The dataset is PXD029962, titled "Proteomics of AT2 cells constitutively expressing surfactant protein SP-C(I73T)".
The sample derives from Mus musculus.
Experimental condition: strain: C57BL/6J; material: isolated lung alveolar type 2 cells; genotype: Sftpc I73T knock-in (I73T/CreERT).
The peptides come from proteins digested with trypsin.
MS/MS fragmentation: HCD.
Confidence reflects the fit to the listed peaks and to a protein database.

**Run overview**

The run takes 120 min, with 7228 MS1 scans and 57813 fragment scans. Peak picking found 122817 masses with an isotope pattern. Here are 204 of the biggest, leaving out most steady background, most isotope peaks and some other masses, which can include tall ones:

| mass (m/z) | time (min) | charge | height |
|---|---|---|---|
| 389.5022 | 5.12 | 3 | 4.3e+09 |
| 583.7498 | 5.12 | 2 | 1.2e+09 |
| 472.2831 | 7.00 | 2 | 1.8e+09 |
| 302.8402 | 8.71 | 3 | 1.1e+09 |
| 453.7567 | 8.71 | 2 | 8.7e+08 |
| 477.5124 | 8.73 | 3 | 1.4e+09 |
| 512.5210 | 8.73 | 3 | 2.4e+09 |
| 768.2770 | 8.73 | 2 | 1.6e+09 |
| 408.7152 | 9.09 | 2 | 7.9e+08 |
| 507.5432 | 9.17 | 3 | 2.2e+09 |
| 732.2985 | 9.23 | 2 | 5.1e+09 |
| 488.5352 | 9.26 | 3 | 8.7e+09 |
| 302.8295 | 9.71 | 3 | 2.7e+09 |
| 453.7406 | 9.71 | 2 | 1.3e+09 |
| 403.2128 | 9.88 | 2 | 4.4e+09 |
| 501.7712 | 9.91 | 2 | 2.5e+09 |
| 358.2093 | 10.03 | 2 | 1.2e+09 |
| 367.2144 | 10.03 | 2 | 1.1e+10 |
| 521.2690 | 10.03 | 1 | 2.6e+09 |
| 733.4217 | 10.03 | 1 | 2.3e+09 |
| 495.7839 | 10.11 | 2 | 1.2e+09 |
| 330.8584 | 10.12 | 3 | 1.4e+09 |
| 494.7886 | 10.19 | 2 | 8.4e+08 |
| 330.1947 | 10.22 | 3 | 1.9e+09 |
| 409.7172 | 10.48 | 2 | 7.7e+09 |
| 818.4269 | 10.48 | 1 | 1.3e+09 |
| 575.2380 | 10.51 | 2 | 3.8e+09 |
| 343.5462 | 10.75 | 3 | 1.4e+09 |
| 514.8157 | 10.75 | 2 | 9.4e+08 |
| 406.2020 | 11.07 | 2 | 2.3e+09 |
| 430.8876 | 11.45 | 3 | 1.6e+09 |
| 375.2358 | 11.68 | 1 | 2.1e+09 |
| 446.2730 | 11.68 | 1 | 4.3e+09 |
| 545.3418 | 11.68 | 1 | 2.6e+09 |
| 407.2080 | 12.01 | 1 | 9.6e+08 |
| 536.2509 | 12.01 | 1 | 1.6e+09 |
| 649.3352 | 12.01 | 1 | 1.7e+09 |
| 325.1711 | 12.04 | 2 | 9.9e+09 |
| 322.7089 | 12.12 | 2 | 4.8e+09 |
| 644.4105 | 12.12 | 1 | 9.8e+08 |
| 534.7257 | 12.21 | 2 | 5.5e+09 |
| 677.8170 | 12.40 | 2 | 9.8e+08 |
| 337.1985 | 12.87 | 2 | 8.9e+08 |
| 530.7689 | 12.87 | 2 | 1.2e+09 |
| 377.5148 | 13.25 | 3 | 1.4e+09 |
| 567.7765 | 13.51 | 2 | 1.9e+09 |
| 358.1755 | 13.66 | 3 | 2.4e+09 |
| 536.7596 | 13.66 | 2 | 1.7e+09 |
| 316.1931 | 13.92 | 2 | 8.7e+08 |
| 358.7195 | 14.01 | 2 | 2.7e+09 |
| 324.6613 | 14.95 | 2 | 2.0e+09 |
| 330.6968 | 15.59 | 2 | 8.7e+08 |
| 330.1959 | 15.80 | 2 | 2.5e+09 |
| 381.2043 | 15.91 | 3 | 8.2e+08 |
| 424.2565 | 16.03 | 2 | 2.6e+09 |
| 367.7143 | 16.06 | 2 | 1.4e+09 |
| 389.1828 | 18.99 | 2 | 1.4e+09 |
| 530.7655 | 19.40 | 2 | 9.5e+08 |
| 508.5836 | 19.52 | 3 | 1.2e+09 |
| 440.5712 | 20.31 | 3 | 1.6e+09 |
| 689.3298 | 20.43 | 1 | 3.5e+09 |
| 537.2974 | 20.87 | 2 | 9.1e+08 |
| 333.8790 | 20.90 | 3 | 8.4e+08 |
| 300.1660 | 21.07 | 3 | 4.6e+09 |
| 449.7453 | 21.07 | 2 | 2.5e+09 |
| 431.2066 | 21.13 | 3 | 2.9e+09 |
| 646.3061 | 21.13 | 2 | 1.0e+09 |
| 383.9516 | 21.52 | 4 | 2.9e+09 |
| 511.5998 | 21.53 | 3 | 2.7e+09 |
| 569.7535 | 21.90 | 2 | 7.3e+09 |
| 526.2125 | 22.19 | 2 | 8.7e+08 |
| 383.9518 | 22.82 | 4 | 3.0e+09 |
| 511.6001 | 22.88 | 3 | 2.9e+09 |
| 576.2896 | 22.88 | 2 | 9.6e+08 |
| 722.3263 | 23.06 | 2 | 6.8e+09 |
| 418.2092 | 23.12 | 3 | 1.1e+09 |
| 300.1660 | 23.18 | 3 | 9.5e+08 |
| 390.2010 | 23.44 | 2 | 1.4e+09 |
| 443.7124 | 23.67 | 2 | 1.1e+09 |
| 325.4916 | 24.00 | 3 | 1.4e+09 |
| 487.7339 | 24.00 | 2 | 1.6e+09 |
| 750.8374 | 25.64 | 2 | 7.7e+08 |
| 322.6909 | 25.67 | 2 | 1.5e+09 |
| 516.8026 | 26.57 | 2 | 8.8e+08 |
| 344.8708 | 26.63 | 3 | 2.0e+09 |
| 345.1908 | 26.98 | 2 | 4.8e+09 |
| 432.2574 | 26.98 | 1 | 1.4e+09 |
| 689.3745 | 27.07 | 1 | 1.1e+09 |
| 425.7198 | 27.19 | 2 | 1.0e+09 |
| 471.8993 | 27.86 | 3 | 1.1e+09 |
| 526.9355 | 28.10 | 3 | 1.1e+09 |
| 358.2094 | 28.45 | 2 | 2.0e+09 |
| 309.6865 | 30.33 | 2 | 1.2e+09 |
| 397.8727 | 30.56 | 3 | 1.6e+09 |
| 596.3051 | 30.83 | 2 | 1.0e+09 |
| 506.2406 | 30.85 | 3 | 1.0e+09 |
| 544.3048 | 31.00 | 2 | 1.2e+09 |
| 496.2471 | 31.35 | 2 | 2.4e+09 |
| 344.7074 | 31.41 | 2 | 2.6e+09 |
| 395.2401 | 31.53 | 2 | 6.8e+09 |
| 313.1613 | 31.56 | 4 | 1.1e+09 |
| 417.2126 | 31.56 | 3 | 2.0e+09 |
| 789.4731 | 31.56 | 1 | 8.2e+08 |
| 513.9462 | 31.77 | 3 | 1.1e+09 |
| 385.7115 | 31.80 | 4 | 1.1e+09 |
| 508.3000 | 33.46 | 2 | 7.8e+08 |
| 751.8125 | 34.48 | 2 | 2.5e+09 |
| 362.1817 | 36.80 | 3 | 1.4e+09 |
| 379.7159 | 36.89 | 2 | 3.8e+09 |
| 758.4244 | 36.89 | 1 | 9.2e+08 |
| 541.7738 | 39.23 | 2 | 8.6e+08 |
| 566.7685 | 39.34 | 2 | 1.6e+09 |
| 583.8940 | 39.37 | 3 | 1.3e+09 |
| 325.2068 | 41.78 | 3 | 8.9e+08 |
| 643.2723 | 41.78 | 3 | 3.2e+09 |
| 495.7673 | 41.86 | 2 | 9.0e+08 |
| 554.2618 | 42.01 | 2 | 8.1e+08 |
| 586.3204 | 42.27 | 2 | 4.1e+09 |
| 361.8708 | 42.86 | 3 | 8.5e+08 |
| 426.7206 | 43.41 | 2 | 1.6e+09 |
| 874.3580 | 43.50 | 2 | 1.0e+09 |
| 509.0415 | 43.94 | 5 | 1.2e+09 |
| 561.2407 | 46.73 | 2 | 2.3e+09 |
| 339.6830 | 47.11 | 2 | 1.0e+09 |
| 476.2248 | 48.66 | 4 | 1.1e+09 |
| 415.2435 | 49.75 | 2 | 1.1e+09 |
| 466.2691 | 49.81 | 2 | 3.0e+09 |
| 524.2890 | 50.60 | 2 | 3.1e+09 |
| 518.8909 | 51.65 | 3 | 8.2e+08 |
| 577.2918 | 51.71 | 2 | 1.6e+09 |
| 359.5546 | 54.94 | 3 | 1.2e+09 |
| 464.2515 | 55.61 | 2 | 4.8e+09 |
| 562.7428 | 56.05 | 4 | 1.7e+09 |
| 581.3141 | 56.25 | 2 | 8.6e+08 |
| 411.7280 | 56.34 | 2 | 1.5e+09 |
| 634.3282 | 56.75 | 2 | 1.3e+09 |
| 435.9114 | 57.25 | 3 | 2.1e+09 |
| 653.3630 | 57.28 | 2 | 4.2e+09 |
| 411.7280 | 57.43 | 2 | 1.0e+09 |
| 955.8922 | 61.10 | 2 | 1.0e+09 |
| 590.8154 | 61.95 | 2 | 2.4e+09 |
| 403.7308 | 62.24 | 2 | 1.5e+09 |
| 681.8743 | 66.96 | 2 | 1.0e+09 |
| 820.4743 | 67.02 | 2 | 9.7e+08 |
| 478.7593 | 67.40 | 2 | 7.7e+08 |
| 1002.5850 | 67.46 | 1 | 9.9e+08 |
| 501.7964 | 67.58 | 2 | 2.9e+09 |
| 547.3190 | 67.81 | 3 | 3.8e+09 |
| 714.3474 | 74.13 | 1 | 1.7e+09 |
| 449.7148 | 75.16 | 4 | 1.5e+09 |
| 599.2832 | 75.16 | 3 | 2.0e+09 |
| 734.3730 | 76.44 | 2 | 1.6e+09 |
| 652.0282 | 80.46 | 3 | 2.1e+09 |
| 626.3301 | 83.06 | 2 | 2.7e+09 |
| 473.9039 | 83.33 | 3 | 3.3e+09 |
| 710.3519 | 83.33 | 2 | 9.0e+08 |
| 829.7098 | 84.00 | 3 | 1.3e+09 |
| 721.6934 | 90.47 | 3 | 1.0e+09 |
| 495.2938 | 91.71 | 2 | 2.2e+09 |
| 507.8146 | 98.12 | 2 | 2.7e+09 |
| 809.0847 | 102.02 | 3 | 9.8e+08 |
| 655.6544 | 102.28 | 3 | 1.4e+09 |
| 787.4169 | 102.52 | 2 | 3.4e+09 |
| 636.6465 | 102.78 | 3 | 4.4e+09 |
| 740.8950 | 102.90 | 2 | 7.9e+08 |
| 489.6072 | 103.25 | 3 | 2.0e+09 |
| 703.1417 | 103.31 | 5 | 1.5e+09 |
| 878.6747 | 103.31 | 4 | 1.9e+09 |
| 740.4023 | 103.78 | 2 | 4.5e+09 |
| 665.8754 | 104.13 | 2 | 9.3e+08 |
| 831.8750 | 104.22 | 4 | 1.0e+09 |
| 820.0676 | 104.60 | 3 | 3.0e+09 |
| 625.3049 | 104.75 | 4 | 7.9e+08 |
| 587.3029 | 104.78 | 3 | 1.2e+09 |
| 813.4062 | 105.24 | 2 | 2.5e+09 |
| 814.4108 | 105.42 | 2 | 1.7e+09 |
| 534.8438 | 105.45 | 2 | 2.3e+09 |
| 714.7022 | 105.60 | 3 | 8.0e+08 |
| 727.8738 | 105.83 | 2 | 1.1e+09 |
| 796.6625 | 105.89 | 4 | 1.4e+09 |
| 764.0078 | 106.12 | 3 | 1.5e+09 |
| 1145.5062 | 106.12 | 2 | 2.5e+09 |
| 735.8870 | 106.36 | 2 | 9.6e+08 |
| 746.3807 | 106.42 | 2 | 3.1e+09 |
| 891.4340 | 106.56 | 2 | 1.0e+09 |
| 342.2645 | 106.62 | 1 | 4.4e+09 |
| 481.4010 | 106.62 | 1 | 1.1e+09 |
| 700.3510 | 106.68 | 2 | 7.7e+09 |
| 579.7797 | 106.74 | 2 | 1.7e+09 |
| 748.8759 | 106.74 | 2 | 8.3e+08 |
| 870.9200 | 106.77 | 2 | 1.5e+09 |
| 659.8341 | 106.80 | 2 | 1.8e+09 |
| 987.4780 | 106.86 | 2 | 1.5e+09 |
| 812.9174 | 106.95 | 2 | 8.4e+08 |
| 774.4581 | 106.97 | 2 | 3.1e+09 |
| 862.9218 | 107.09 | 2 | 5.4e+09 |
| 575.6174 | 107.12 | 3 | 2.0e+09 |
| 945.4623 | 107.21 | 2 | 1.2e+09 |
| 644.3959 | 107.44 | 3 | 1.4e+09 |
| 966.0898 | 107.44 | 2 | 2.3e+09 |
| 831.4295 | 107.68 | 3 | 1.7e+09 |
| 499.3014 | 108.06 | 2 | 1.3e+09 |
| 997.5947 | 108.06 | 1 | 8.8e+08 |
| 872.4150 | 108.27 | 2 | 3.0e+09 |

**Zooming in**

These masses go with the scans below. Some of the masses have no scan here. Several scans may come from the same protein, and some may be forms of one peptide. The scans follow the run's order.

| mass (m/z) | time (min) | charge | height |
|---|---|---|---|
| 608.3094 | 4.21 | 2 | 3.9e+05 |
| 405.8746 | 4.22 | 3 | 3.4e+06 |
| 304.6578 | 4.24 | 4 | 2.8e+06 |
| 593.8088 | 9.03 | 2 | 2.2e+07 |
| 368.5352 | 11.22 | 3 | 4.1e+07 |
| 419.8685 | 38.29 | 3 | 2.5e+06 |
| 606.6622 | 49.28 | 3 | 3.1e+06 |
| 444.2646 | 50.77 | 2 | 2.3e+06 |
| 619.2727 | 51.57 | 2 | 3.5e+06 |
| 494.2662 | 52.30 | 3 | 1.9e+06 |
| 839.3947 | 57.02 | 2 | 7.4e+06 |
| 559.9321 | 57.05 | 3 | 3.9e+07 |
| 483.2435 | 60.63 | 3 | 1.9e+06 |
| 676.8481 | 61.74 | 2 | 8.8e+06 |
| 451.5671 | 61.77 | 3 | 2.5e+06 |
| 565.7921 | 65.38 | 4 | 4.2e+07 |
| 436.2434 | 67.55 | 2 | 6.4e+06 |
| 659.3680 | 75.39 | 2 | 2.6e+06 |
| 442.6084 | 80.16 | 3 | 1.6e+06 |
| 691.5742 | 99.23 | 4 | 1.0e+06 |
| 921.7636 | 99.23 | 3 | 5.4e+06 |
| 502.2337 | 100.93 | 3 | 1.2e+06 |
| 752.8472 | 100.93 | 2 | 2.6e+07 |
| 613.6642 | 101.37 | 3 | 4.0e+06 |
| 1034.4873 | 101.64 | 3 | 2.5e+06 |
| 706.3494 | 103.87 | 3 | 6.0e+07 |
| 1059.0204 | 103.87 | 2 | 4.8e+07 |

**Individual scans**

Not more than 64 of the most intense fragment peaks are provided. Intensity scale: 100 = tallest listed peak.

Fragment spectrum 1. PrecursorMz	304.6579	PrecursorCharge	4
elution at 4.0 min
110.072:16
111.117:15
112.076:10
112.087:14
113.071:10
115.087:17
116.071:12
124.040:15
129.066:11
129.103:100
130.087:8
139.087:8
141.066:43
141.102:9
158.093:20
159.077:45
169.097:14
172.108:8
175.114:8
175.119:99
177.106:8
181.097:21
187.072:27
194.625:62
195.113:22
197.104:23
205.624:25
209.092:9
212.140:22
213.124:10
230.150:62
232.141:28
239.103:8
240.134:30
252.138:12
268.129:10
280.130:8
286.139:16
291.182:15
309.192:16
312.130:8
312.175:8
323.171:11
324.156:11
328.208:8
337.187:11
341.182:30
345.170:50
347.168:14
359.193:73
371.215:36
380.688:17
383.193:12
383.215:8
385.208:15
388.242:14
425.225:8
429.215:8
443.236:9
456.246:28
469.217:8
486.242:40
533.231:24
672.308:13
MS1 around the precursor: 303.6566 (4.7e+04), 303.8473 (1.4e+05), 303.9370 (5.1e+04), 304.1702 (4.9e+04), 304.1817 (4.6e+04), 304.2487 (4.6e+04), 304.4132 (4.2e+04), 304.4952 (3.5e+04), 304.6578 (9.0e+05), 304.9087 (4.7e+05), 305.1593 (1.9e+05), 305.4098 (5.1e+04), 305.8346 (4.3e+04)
Best hit: TKEPAGEN[Deamidated]GRR
Probability correct: 95%
Source protein: NADPH--cytochrome P450 reductase (Por, P37040)
Fragment annotation:
175.119	y1
359.193	b3
194.625	y3++
230.150	b2
345.170	y6++
159.077	internal GE-CO
486.242	y4-NH3
371.215	y3-NH3
341.182	b3-H2O
456.246	b4
187.072	internal GE
212.140	b2-H2O
158.093	y1-NH3
380.688	y7++
169.097	internal PA
112.087	Imm-R-NH3
388.242	y3
672.308	y6-NH3
252.138	y4++
129.066	internal AG
213.124	b2-NH3
141.102	internal PA-CO
130.087	y3+++
429.215	y8++

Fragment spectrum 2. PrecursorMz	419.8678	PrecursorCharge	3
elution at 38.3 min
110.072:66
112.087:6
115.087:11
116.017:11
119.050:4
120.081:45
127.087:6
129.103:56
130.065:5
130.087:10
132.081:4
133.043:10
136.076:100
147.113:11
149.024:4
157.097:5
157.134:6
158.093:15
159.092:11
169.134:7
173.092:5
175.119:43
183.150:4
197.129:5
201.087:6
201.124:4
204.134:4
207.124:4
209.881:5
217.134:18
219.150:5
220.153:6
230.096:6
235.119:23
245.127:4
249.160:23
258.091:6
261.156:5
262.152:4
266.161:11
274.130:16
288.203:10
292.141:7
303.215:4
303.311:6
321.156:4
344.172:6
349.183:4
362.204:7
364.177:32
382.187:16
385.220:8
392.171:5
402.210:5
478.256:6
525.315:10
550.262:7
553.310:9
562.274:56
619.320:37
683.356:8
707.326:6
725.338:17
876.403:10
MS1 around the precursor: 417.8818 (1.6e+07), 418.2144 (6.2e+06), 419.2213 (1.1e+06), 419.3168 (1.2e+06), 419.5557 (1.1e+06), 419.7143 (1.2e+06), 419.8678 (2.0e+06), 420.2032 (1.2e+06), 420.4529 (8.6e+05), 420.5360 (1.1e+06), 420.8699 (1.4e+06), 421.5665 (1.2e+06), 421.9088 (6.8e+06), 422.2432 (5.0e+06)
Best hit: HPFPC[Carbamidomethyl]PT[Dehydrated]TYR
Probability correct: 20%
Alternative assignments: HPFPC[Carbamidomethyl]PTT[Dehydrated]YR [20%]; something else [60%]
Source protein: NADPH--cytochrome P450 reductase (Por, P37040), if the peptide is right
Fragment annotation (top candidate):
136.076	Imm-Y
110.072	Imm-H
120.081	Imm-F
175.119	y1
619.320	y5
364.177	b3-H2O
235.119	b2
217.134	internal PF-CO
382.187	b3
158.093	y1-NH3
876.403	y7
133.043	Imm-C(cam)
112.087	Imm-R-NH3
230.096	internal PC[Carbamidomethyl]-CO
258.091	internal PC[Carbamidomethyl]
245.127	internal PF
321.156	y2-NH3
207.124	a2

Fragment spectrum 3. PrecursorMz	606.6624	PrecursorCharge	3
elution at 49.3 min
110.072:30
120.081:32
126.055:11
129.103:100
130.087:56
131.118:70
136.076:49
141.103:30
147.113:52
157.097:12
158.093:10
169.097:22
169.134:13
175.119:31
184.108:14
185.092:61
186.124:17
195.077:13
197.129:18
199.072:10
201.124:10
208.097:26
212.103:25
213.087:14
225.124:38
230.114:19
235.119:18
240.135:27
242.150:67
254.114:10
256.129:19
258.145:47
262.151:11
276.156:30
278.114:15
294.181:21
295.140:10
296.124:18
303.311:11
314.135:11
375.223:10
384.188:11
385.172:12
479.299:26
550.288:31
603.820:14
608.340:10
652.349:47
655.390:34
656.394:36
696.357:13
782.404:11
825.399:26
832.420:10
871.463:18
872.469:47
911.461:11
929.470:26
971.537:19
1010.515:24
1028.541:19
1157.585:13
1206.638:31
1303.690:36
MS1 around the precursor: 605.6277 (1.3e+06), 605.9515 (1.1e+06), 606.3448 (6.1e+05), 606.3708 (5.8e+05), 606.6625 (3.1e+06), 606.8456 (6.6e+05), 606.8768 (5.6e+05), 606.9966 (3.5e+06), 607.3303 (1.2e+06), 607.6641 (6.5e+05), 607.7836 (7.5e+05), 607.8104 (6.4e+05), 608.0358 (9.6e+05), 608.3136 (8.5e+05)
Best hit: IQTTAPPVK[Carbamidomethyl]ESSFVEK
Probability correct: 75%
Alternative assignments: something else [25%]
Source protein: NADPH--cytochrome P450 reductase (Por, P37040), if the peptide is right
Fragment annotation:
129.103	y1-H2O
242.150	b2
130.087	y1-NH3
147.113	y1
258.145	y2-H2O
652.349	y11++
225.124	b2-NH3
1303.690	y11
120.081	Imm-F
1206.638	y10
276.156	y2
825.399	y7
479.299	internal PPVK[Carbamidomethyl]
1010.515	y8
294.181	internal PPV
603.820	y10++
696.357	y6
375.223	y3
608.340	internal PPVK[Carbamidomethyl]E

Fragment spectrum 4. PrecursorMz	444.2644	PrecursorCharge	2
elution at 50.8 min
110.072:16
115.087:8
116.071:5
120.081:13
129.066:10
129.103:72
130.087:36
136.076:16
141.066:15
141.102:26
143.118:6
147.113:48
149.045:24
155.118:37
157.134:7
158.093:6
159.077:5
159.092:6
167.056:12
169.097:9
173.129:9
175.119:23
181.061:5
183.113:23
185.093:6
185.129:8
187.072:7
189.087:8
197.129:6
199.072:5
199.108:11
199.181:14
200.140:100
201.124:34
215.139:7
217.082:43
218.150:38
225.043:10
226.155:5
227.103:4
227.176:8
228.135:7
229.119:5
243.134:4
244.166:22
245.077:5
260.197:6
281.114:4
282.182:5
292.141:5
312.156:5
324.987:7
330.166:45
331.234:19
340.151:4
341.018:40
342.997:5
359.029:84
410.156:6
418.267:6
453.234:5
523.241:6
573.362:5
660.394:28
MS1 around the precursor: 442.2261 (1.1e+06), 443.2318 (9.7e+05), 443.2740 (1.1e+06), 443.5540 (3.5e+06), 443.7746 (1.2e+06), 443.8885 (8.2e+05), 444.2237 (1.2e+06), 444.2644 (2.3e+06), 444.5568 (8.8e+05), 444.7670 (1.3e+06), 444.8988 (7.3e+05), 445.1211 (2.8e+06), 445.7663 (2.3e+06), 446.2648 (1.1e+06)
Best hit: NISEIIAK
Probability correct: 75%
Alternative assignments: something else [25%]
Fragment annotation:
200.140	a2
129.103	y1-H2O
147.113	y1
330.166	internal ISE
218.150	y2
130.087	y1-NH3
201.124	y2-NH3
660.394	y6
331.234	y3
228.135	b2
312.156	internal ISE-H2O
573.362	y5

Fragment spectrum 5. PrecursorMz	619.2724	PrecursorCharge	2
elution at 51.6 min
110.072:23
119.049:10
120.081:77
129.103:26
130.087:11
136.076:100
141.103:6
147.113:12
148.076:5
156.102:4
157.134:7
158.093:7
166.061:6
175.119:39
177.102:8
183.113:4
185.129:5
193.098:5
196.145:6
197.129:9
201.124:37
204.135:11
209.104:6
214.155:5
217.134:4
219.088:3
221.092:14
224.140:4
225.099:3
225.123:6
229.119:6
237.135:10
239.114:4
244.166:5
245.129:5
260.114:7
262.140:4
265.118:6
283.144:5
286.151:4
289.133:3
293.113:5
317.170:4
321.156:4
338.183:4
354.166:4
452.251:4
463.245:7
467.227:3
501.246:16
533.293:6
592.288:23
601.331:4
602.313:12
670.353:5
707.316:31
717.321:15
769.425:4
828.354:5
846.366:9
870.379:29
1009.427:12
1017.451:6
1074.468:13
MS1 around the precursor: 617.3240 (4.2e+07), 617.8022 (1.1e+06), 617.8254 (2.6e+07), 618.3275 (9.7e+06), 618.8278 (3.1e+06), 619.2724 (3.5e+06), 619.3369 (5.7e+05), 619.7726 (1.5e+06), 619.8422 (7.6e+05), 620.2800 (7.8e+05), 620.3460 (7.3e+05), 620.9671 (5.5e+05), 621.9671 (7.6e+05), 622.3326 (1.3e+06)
Best hit: DIYETDYYR
Probability correct: 99%
Source protein: Insulin receptor (Insr, P15208) (or a close relative)
Fragment annotation:
136.076	Imm-Y
175.119	y1
201.124	a2
501.246	y3
717.321	y5
1009.427	y7
846.366	y6
158.093	y1-NH3
229.119	b2
828.354	y6-H2O
321.156	y2-NH3
338.183	y2

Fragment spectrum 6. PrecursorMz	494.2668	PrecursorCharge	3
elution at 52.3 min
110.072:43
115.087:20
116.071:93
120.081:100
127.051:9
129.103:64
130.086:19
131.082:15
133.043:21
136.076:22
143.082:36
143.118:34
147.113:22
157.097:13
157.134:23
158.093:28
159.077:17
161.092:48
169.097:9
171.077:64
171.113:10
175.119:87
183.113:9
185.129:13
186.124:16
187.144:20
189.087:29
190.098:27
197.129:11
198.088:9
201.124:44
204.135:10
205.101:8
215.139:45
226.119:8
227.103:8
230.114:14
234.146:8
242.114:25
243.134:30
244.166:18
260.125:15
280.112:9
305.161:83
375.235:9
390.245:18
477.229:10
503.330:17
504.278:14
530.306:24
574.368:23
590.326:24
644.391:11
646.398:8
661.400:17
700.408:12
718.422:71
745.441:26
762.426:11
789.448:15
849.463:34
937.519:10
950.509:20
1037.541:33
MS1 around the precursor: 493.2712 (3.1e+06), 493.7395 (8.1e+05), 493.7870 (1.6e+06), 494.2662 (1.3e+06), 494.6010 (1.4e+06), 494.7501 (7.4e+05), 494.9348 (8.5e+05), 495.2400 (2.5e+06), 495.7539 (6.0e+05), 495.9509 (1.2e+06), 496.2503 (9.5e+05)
Best hit: TSAALSTMGSAISRK
Probability correct: 99%
Source protein: Tumor protein D54 (Tpd52l2, Q9CYZ2)
Fragment annotation:
718.422	y7
129.103	y1-H2O
171.077	b2-H2O
161.092	a2
849.463	y8
1037.541	y10
189.087	b2
242.114	b3-H2O
574.368	y5
147.113	y1
950.509	y9
130.086	y1-NH3
390.245	y3
503.330	y4
661.400	y6
260.125	b3
230.114	internal SAA
700.408	y7-H2O

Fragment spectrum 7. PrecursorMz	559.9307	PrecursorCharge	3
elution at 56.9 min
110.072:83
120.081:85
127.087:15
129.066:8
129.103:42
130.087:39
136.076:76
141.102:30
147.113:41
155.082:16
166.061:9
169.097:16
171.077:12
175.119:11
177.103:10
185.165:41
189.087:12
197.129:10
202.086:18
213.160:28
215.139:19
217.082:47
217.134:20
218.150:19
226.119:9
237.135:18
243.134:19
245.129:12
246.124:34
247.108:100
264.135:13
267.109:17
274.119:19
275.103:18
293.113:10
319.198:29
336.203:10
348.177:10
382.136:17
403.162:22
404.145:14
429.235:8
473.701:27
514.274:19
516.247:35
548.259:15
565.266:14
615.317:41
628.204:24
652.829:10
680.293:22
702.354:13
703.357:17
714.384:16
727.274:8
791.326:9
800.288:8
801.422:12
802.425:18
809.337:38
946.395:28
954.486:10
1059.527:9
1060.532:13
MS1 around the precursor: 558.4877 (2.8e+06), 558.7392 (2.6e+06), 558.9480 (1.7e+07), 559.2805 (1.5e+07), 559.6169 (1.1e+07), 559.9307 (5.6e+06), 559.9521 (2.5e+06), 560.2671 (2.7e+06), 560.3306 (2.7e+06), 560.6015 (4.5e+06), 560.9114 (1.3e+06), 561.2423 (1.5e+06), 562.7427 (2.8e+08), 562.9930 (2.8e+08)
Best hit: QYELVVHEDMDTAK
Probability correct: 99%
Source protein: NADPH--cytochrome P450 reductase (Por, P37040)
Fragment annotation:
110.072	Imm-H
136.076	Imm-Y
217.082	internal DT
129.103	y1-H2O
185.165	internal LV-CO
147.113	y1
615.317	b5-H2O
130.087	y1-NH3
809.337	y7
516.247	b4-H2O
319.198	y3
213.160	internal LV
946.395	y8
473.701	y8++
680.293	y6
403.162	b3-H2O
215.139	internal EL-CO
218.150	y2
243.134	internal EL
274.119	b2-H2O
275.103	b2-NH3
237.135	internal VH
382.136	internal HED
267.109	internal HE
714.384	b6-H2O
548.259	b9-H2O++
404.145	b3-NH3
565.266	y5
264.135	a2
189.087	internal DT-CO
293.113	internal YE
336.203	internal VVH
791.326	y7-H2O

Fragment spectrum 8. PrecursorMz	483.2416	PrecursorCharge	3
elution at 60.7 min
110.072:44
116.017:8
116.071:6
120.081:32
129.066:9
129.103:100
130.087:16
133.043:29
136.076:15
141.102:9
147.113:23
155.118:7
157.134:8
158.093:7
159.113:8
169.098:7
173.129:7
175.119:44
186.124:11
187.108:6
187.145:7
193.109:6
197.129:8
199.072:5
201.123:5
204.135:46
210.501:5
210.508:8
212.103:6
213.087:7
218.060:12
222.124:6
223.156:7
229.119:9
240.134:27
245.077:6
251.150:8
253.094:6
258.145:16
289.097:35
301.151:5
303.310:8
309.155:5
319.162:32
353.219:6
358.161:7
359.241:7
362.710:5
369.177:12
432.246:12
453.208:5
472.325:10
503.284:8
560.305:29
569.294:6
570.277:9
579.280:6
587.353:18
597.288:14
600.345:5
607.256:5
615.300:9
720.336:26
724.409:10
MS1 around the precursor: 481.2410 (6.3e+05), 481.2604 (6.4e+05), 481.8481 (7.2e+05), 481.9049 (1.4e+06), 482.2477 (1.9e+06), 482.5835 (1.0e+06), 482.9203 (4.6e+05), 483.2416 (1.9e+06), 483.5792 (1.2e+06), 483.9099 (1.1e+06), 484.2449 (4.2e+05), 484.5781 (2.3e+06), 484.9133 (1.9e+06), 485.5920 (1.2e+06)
Best hit: EKEDLLC[Carbamidomethyl]GAIN[Deamidated]GK
Probability correct: 99%
Source protein: Cation-independent mannose-6-phosphate receptor (Igf2r, Q07113)
Fragment annotation:
129.103	y1-H2O
204.135	y2
289.097	internal C[Carbamidomethyl]GA
319.162	y3
560.305	y6
133.043	Imm-C(cam)
240.134	b2-H2O
720.336	y7
147.113	y1
130.087	y1-NH3
258.145	b2
597.288	b5-H2O
432.246	y4
369.177	b3-H2O
186.124	y2-H2O
615.300	b5
503.284	y5
358.161	internal EDL
187.108	y2-NH3
301.151	y3-H2O

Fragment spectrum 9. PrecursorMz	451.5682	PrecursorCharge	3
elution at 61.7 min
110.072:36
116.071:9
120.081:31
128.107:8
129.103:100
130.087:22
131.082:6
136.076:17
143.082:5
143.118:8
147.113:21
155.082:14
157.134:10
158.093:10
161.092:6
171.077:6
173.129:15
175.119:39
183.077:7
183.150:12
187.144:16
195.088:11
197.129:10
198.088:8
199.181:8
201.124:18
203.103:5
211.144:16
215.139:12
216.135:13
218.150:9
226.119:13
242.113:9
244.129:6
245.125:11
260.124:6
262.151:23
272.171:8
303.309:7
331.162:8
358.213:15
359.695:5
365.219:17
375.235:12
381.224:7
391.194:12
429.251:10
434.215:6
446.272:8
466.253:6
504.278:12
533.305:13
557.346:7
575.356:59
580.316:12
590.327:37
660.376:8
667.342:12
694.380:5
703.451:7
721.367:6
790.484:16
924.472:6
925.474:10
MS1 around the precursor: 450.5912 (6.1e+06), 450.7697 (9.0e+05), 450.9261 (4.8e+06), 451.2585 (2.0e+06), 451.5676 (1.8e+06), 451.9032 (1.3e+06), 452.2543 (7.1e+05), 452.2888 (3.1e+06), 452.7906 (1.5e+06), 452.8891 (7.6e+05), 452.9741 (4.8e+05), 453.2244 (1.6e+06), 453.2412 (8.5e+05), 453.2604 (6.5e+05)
Relative to scan 6, this peptide measures about 128.10 Da lighter. Shared peaks include scan 6's b3. Moved by the same mass: that scan's y3 to 262.151 (y2 here), y4 to 375.235 (y3 here), y5 to 446.272 (y4 here), y6 to 533.305 (y5 here), y7 to 590.327 (y6 here).
Best hit: TSAALSTMGSAISR
Probability correct: 99%
Source protein: Tumor protein D54 (Tpd52l2, Q9CYZ2)
Fragment annotation:
175.119	y1
590.327	y6
262.151	y2
358.213	y3-NH3
533.305	y5
375.235	y3
245.125	y2-NH3
158.093	y1-NH3
429.251	y4-NH3
242.113	b3-H2O
331.162	b4
446.272	y4
161.092	a2
260.124	b3
721.367	y7
171.077	b2-H2O

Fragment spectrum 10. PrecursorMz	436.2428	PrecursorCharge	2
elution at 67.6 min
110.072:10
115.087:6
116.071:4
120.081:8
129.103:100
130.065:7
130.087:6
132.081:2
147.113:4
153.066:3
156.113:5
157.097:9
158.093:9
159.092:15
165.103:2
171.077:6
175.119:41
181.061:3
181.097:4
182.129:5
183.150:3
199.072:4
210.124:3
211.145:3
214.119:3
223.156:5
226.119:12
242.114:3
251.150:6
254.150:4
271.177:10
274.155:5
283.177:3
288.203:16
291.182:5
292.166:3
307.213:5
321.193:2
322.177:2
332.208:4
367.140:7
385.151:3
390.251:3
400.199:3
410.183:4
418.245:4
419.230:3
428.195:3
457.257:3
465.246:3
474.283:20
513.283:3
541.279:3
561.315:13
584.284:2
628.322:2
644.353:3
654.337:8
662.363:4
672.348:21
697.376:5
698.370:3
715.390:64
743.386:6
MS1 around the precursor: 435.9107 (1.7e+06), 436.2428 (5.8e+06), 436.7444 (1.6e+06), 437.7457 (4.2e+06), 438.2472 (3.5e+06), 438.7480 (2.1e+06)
Best hit: GVAT[Dehydrated]SWLR
Probability correct: 50%
Alternative assignments: something else [50%]
Source protein: NADPH--cytochrome P450 reductase (Por, P37040), if the peptide is right
Fragment annotation:
129.103	a2
715.390	y6
175.119	y1
474.283	y3
288.203	y2
159.092	Imm-W
561.315	y4
271.177	y2-NH3
158.093	y1-NH3
157.097	b2
171.077	internal T[Dehydrated]S
254.150	internal VAT[Dehydrated]
428.195	internal AT[Dehydrated]SW
698.370	y6-NH3
242.114	internal AT[Dehydrated]S
644.353	y5
153.066	internal T[Dehydrated]S-H2O
210.124	b3-H2O
457.257	y3-NH3
584.284	b6

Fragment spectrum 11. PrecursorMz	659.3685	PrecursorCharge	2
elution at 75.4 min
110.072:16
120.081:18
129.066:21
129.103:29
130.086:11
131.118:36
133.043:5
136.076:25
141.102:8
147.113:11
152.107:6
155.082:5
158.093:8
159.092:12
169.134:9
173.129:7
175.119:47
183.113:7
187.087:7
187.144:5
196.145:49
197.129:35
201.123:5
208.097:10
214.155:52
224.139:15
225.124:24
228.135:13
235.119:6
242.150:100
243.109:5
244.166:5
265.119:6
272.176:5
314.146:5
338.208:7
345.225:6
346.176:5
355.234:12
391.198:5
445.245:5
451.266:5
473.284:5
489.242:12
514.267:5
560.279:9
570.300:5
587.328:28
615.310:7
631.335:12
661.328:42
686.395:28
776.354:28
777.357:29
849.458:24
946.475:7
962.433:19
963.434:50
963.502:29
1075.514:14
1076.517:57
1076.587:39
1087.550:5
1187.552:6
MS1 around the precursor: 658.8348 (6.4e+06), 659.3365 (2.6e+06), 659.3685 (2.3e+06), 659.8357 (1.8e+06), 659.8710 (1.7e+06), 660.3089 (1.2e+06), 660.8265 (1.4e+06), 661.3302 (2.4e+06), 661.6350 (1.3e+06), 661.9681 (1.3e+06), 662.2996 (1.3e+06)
Best hit: QILNYVNQAVR
Probability correct: 99%
Source protein: Rho guanine nucleotide exchange factor 12 (Arhgef12, Q8R4H2)
Fragment annotation:
242.150	b2
214.155	a2
175.119	y1
1076.587	y9
963.502	y8
587.328	y5
686.395	y6
136.076	Imm-Y
225.124	b2-NH3
849.458	y7
224.139	b2-H2O
228.135	internal LN
355.234	b3
158.093	y1-NH3
338.208	b3-NH3
946.475	y8-NH3
615.310	b5-NH3
345.225	y3
391.198	internal LNY
570.300	y5-NH3
451.266	b4-H2O
243.109	internal NQ
314.146	internal NQA
473.284	y4
Likely interfering peptide: LQIWDTAGQER [z=2] - y4 489.242, y5 560.279, y6 661.328, y7 776.354, y8 962.433, y9 1075.514

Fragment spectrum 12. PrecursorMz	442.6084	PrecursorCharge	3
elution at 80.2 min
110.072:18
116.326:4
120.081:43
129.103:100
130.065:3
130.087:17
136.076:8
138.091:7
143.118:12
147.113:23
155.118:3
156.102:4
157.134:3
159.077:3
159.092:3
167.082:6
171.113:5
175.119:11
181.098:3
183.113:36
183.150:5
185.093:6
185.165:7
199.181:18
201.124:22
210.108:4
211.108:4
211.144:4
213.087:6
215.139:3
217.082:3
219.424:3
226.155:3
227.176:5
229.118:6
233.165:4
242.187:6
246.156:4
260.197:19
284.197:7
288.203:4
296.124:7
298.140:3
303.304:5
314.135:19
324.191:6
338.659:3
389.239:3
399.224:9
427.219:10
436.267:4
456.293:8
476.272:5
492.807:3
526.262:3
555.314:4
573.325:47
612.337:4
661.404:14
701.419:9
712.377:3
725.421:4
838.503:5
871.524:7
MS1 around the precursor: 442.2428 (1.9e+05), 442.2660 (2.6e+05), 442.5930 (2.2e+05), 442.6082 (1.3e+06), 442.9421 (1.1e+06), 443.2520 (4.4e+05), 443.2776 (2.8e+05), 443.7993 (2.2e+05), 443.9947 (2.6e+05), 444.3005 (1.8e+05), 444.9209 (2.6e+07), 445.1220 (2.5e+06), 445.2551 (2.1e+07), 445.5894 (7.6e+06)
Best hit: EVLLGLKPSEIK
Probability correct: 99%
Source protein: Rho guanine nucleotide exchange factor 12 (Arhgef12, Q8R4H2)
Fragment annotation:
129.103	y1-H2O
573.325	y5
147.113	y1
201.124	a2
260.197	y2
314.135	internal PSE
130.087	y1-NH3
427.219	internal PSEI
701.419	y6
296.124	internal PSE-H2O
871.524	y8
284.197	internal LLG
324.191	b3-H2O
229.118	b2
242.187	y2-H2O
476.272	y4
555.314	y5-H2O
211.108	b2-H2O
436.267	y8++
492.807	y9++
389.239	y3

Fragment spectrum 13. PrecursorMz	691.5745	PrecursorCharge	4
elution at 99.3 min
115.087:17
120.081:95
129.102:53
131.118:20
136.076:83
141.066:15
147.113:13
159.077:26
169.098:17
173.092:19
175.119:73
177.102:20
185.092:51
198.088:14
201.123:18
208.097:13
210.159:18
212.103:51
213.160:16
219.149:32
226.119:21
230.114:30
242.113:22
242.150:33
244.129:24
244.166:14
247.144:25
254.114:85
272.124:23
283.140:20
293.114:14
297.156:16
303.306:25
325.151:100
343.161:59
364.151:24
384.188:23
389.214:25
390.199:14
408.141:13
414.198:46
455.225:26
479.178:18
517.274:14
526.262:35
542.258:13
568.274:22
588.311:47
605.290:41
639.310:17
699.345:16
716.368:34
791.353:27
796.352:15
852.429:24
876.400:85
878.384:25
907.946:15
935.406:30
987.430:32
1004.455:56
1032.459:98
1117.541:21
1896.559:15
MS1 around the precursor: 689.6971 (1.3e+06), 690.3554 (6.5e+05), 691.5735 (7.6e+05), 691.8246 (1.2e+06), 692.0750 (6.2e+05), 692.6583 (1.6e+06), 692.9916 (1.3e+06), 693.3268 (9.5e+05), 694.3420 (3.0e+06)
Best hit: [Acetyl]-AASAAATAAASAATAASAASGSPGSGEGSAGGEK
Probability correct: 90%
Source protein: Transcription intermediary factor 1-beta (Trim28, Q62318)
Fragment annotation:
325.151	b4-H2O
1032.459	y12
254.114	b3-H2O
343.161	b4
129.102	y1-H2O
185.092	b2
212.103	internal ASA-H2O
414.198	b5
605.290	y7
935.406	y11
230.114	internal ASA
791.353	y9
878.384	y10
244.129	a3
272.124	b3
568.274	b7-H2O
242.113	internal GSP
639.310	b8-H2O
390.199	y4
147.113	y1

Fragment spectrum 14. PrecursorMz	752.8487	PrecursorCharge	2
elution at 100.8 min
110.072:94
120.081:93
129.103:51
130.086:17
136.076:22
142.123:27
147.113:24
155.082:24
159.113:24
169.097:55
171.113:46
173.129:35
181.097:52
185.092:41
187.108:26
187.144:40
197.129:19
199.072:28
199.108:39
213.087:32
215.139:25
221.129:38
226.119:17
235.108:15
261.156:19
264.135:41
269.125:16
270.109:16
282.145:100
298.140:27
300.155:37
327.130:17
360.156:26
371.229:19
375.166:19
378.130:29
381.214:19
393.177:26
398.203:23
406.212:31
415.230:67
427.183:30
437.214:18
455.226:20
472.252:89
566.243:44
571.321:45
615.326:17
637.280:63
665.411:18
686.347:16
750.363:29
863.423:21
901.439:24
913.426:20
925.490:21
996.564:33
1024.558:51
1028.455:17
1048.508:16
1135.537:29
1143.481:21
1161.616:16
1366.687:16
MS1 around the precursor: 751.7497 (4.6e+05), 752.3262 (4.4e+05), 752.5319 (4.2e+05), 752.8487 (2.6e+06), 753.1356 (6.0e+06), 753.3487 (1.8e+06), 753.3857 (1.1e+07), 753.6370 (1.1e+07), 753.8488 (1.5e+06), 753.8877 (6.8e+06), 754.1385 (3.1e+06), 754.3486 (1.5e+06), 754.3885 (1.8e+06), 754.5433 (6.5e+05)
Best hit: ITFDDYIAC[Carbamidomethyl]C[Carbamidomethyl]VK
Probability correct: 99%
Source protein: Sorcin (Sri, Q6P069)
Fragment annotation:
120.081	Imm-F
637.280	y5
129.103	y1-H2O
566.243	y4
187.144	a2
406.212	y3
750.363	y6
378.130	internal FDD
215.139	b2
147.113	y1
136.076	Imm-Y
1143.481	y9
913.426	y7
197.129	b2-H2O
1028.455	y8
130.086	y1-NH3

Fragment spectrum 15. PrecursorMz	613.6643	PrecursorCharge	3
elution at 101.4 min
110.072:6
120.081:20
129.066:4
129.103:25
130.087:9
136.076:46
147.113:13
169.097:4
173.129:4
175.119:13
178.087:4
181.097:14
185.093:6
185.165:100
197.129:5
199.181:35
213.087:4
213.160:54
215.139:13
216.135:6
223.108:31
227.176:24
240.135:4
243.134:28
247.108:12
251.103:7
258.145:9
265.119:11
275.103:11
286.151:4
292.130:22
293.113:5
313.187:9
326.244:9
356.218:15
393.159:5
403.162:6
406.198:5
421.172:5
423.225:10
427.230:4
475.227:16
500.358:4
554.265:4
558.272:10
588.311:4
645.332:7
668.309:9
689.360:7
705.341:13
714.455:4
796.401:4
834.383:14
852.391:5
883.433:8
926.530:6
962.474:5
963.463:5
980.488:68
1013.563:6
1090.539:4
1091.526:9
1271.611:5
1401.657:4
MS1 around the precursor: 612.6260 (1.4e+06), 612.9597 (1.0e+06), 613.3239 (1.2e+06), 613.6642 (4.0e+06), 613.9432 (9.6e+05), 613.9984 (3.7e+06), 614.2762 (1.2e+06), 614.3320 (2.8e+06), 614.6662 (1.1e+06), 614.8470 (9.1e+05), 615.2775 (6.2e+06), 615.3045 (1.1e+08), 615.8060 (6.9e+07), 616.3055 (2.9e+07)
Best hit: IVILEYQPSKNMFEK
Probability correct: 99%
Source protein: Splicing factor 3B subunit 3 (Sf3b3, Q921M3)
Fragment annotation:
185.165	a2
980.488	y8
213.160	b2
136.076	Imm-Y
199.181	internal IL-CO
243.134	internal LE
129.103	y1-H2O
227.176	internal IL
292.130	internal YQ
120.081	Imm-F
356.218	internal ILE
147.113	y1
215.139	internal LE-CO
705.341	internal PSKNMF
265.119	internal EY-CO
275.103	internal EY-H2O
558.272	internal PSKNM
423.225	y3
668.309	y5
130.087	y1-NH3
258.145	y2-H2O
1091.526	y9-NH3
313.187	internal PSK
326.244	b3
883.433	y7
403.162	internal EYQ-H2O
216.135	internal SK
185.093	internal PS
393.159	internal NMF
963.463	y8-NH3
406.198	y3-NH3
421.172	internal EYQ
962.474	y8-H2O
293.113	internal EY
1271.611	y10
554.265	y4
1090.539	y9-H2O
427.230	internal PSKN
796.401	y6

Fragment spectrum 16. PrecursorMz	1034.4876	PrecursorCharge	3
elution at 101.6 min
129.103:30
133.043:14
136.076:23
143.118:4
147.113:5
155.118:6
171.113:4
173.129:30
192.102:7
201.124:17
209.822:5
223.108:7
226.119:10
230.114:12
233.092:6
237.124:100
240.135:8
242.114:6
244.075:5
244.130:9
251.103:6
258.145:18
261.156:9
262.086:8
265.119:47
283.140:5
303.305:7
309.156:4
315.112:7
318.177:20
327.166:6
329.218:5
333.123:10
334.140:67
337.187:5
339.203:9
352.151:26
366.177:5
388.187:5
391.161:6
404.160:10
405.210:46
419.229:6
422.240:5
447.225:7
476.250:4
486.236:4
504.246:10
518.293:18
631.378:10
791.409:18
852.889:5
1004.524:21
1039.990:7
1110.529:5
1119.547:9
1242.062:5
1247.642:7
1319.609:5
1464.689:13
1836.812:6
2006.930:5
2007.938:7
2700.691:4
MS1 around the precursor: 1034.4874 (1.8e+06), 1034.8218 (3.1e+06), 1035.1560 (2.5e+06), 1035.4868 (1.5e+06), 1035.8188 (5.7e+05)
Best hit: TYSIGVC[Carbamidomethyl]TAAAGLDQEGC[Carbamidomethyl]KDGGVC[Carbamidomethyl]LLSGNK
Probability correct: 99%
Source protein: a variant or close relative of Cation-independent mannose-6-phosphate receptor (Igf2r, Q07113)
Fragment annotation:
237.124	a2
334.140	b3-H2O
265.119	b2
405.210	y4
129.103	y1-H2O
173.129	internal SI-CO
352.151	b3
136.076	Imm-Y
1004.524	y10
318.177	y3
518.293	y5
791.409	y7
258.145	internal SIG
201.124	internal SI
133.043	Imm-C(cam)
1464.689	y14
333.123	internal C[Carbamidomethyl]TA
404.160	internal C[Carbamidomethyl]KD
631.378	y6
504.246	b5-H2O
261.156	y2
244.130	y2-NH3
1119.547	y11
262.086	internal C[Carbamidomethyl]T
240.135	internal SIG-H2O
315.112	internal C[Carbamidomethyl]TA-H2O
1247.642	y12
2007.938	y19 isotope
223.108	internal YS-CO
447.225	b4-H2O
1836.812	y17
251.103	internal YS
233.092	internal YS-H2O
244.075	internal C[Carbamidomethyl]T-H2O
388.187	y4-NH3
852.889	y16-NH3++
147.113	y1
2006.930	y19
1110.529	y22++
171.113	internal IG
143.118	internal IG-CO

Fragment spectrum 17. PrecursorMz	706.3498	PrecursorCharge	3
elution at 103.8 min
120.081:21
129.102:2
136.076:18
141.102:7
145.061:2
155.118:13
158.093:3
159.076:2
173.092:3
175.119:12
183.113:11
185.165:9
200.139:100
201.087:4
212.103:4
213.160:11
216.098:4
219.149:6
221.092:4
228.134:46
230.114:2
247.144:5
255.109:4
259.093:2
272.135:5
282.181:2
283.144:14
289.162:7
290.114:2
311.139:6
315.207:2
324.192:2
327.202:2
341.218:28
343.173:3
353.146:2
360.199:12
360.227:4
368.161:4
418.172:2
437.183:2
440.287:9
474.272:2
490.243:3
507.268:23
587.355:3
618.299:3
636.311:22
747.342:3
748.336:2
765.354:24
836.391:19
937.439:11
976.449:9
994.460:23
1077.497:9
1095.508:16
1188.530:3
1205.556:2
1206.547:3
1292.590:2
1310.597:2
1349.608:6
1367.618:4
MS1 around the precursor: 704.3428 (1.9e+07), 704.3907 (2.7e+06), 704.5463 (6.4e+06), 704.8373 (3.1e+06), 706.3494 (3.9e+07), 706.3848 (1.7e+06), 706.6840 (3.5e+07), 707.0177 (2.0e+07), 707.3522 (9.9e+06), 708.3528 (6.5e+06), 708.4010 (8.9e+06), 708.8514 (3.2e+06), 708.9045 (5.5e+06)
Best hit: NIIVFYGSQTGTAEEFANR
Probability correct: 99%
Source protein: NADPH--cytochrome P450 reductase (Por, P37040)
Fragment annotation:
200.139	a2
228.134	b2
341.218	b3
765.354	y6
507.268	y4
994.460	y9
636.311	y5
120.081	Imm-F
836.391	y7
136.076	Imm-Y
1095.508	y10
283.144	internal FY-CO
175.119	y1
360.199	y3
213.160	internal IV
937.439	y8
185.165	internal IV-CO
976.449	y9-H2O
440.287	b4
1077.497	y10-H2O
289.162	y2
219.149	internal VF-CO
311.139	internal FY
1349.608	y13-H2O
272.135	y2-NH3
247.144	internal VF
360.227	internal IVF
1367.618	y13
201.087	internal AE
368.161	internal FYG
221.092	internal YG
216.098	internal SQ
212.103	internal QT-H2O
747.342	y6-H2O
1206.547	y11-NH3
587.355	b5
158.093	y1-NH3
173.092	internal TA
618.299	y5-H2O
490.243	y4-NH3
343.173	y3-NH3
1310.597	y12
324.192	b3-NH3
1292.590	y12-H2O
1205.556	y11-H2O
159.076	internal TG
145.061	internal GS
230.114	internal QT
259.093	internal EE

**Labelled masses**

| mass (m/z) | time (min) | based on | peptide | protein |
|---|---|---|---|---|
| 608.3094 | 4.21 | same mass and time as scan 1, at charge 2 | TKEPAGEN[Deamidated]GRR | Por |
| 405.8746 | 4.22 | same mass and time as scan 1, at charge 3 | TKEPAGEN[Deamidated]GRR | Por |
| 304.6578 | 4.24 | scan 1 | TKEPAGEN[Deamidated]GRR | Por |
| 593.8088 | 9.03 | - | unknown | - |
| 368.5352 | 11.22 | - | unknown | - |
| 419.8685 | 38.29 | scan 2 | HPFPC[Carbamidomethyl]PT[Dehydrated]TYR (only a guess) | Por, if the peptide is right |
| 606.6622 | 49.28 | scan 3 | IQTTAPPVK[Carbamidomethyl]ESSFVEK (uncertain) | Por, if the peptide is right |
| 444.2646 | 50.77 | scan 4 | NISEIIAK (uncertain) | - |
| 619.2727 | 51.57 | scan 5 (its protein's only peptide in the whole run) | DIYETDYYR | Insr (or a close relative) (rests on one peptide) |
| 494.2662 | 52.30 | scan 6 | TSAALSTMGSAISRK | Tpd52l2 |
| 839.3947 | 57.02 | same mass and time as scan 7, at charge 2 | QYELVVHEDMDTAK | Por |
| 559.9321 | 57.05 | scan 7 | QYELVVHEDMDTAK | Por |
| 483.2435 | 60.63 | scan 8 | EKEDLLC[Carbamidomethyl]GAIN[Deamidated]GK | Igf2r |
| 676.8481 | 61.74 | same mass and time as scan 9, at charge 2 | TSAALSTMGSAISR | Tpd52l2 |
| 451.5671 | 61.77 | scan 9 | TSAALSTMGSAISR | Tpd52l2 |
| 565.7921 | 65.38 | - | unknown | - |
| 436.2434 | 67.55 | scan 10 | GVAT[Dehydrated]SWLR (only a guess) | Por, if the peptide is right |
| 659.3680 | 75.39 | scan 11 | QILNYVNQAVR | Arhgef12 |
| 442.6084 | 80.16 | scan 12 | EVLLGLKPSEIK | Arhgef12 |
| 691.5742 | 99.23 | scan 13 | [Acetyl]-AASAAATAAASAATAASAASGSPGSGEGSAGGEK | Trim28 |
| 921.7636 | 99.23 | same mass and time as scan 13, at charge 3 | [Acetyl]-AASAAATAAASAATAASAASGSPGSGEGSAGGEK | Trim28 |
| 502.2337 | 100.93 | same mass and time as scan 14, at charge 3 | ITFDDYIAC[Carbamidomethyl]C[Carbamidomethyl]VK | Sri |
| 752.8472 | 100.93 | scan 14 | ITFDDYIAC[Carbamidomethyl]C[Carbamidomethyl]VK | Sri |
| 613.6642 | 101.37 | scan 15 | IVILEYQPSKNMFEK | Sf3b3 |
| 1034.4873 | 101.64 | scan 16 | TYSIGVC[Carbamidomethyl]TAAAGLDQEGC[Carbamidomethyl]KDGGVC[Carbamidomethyl]LLSGNK | a variant or close relative of Igf2r |
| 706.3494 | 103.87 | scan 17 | NIIVFYGSQTGTAEEFANR | Por |
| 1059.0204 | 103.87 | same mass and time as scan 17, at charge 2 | NIIVFYGSQTGTAEEFANR | Por |

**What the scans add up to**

- Scans 1, 7 and 17: 3 peptides of NADPH--cytochrome P450 reductase (Por, P37040). These scans cover residues 79-97, 244-257 and 496-506 of its 678 residues. Scans 2, 3 and 10 may belong here too.
- Scans 6 and 9: 2 peptides of Tumor protein D54 (Tpd52l2, Q9CYZ2). These scans cover residues 140-154 of its 220 residues.
- Scans 8 and 16: 2 peptides of Cation-independent mannose-6-phosphate receptor (Igf2r, Q07113) or of its close relatives.
- Scans 11 and 12: 2 peptides of Rho guanine nucleotide exchange factor 12 (Arhgef12, Q8R4H2). These scans cover residues 776-787 and 969-979 of its 1543 residues.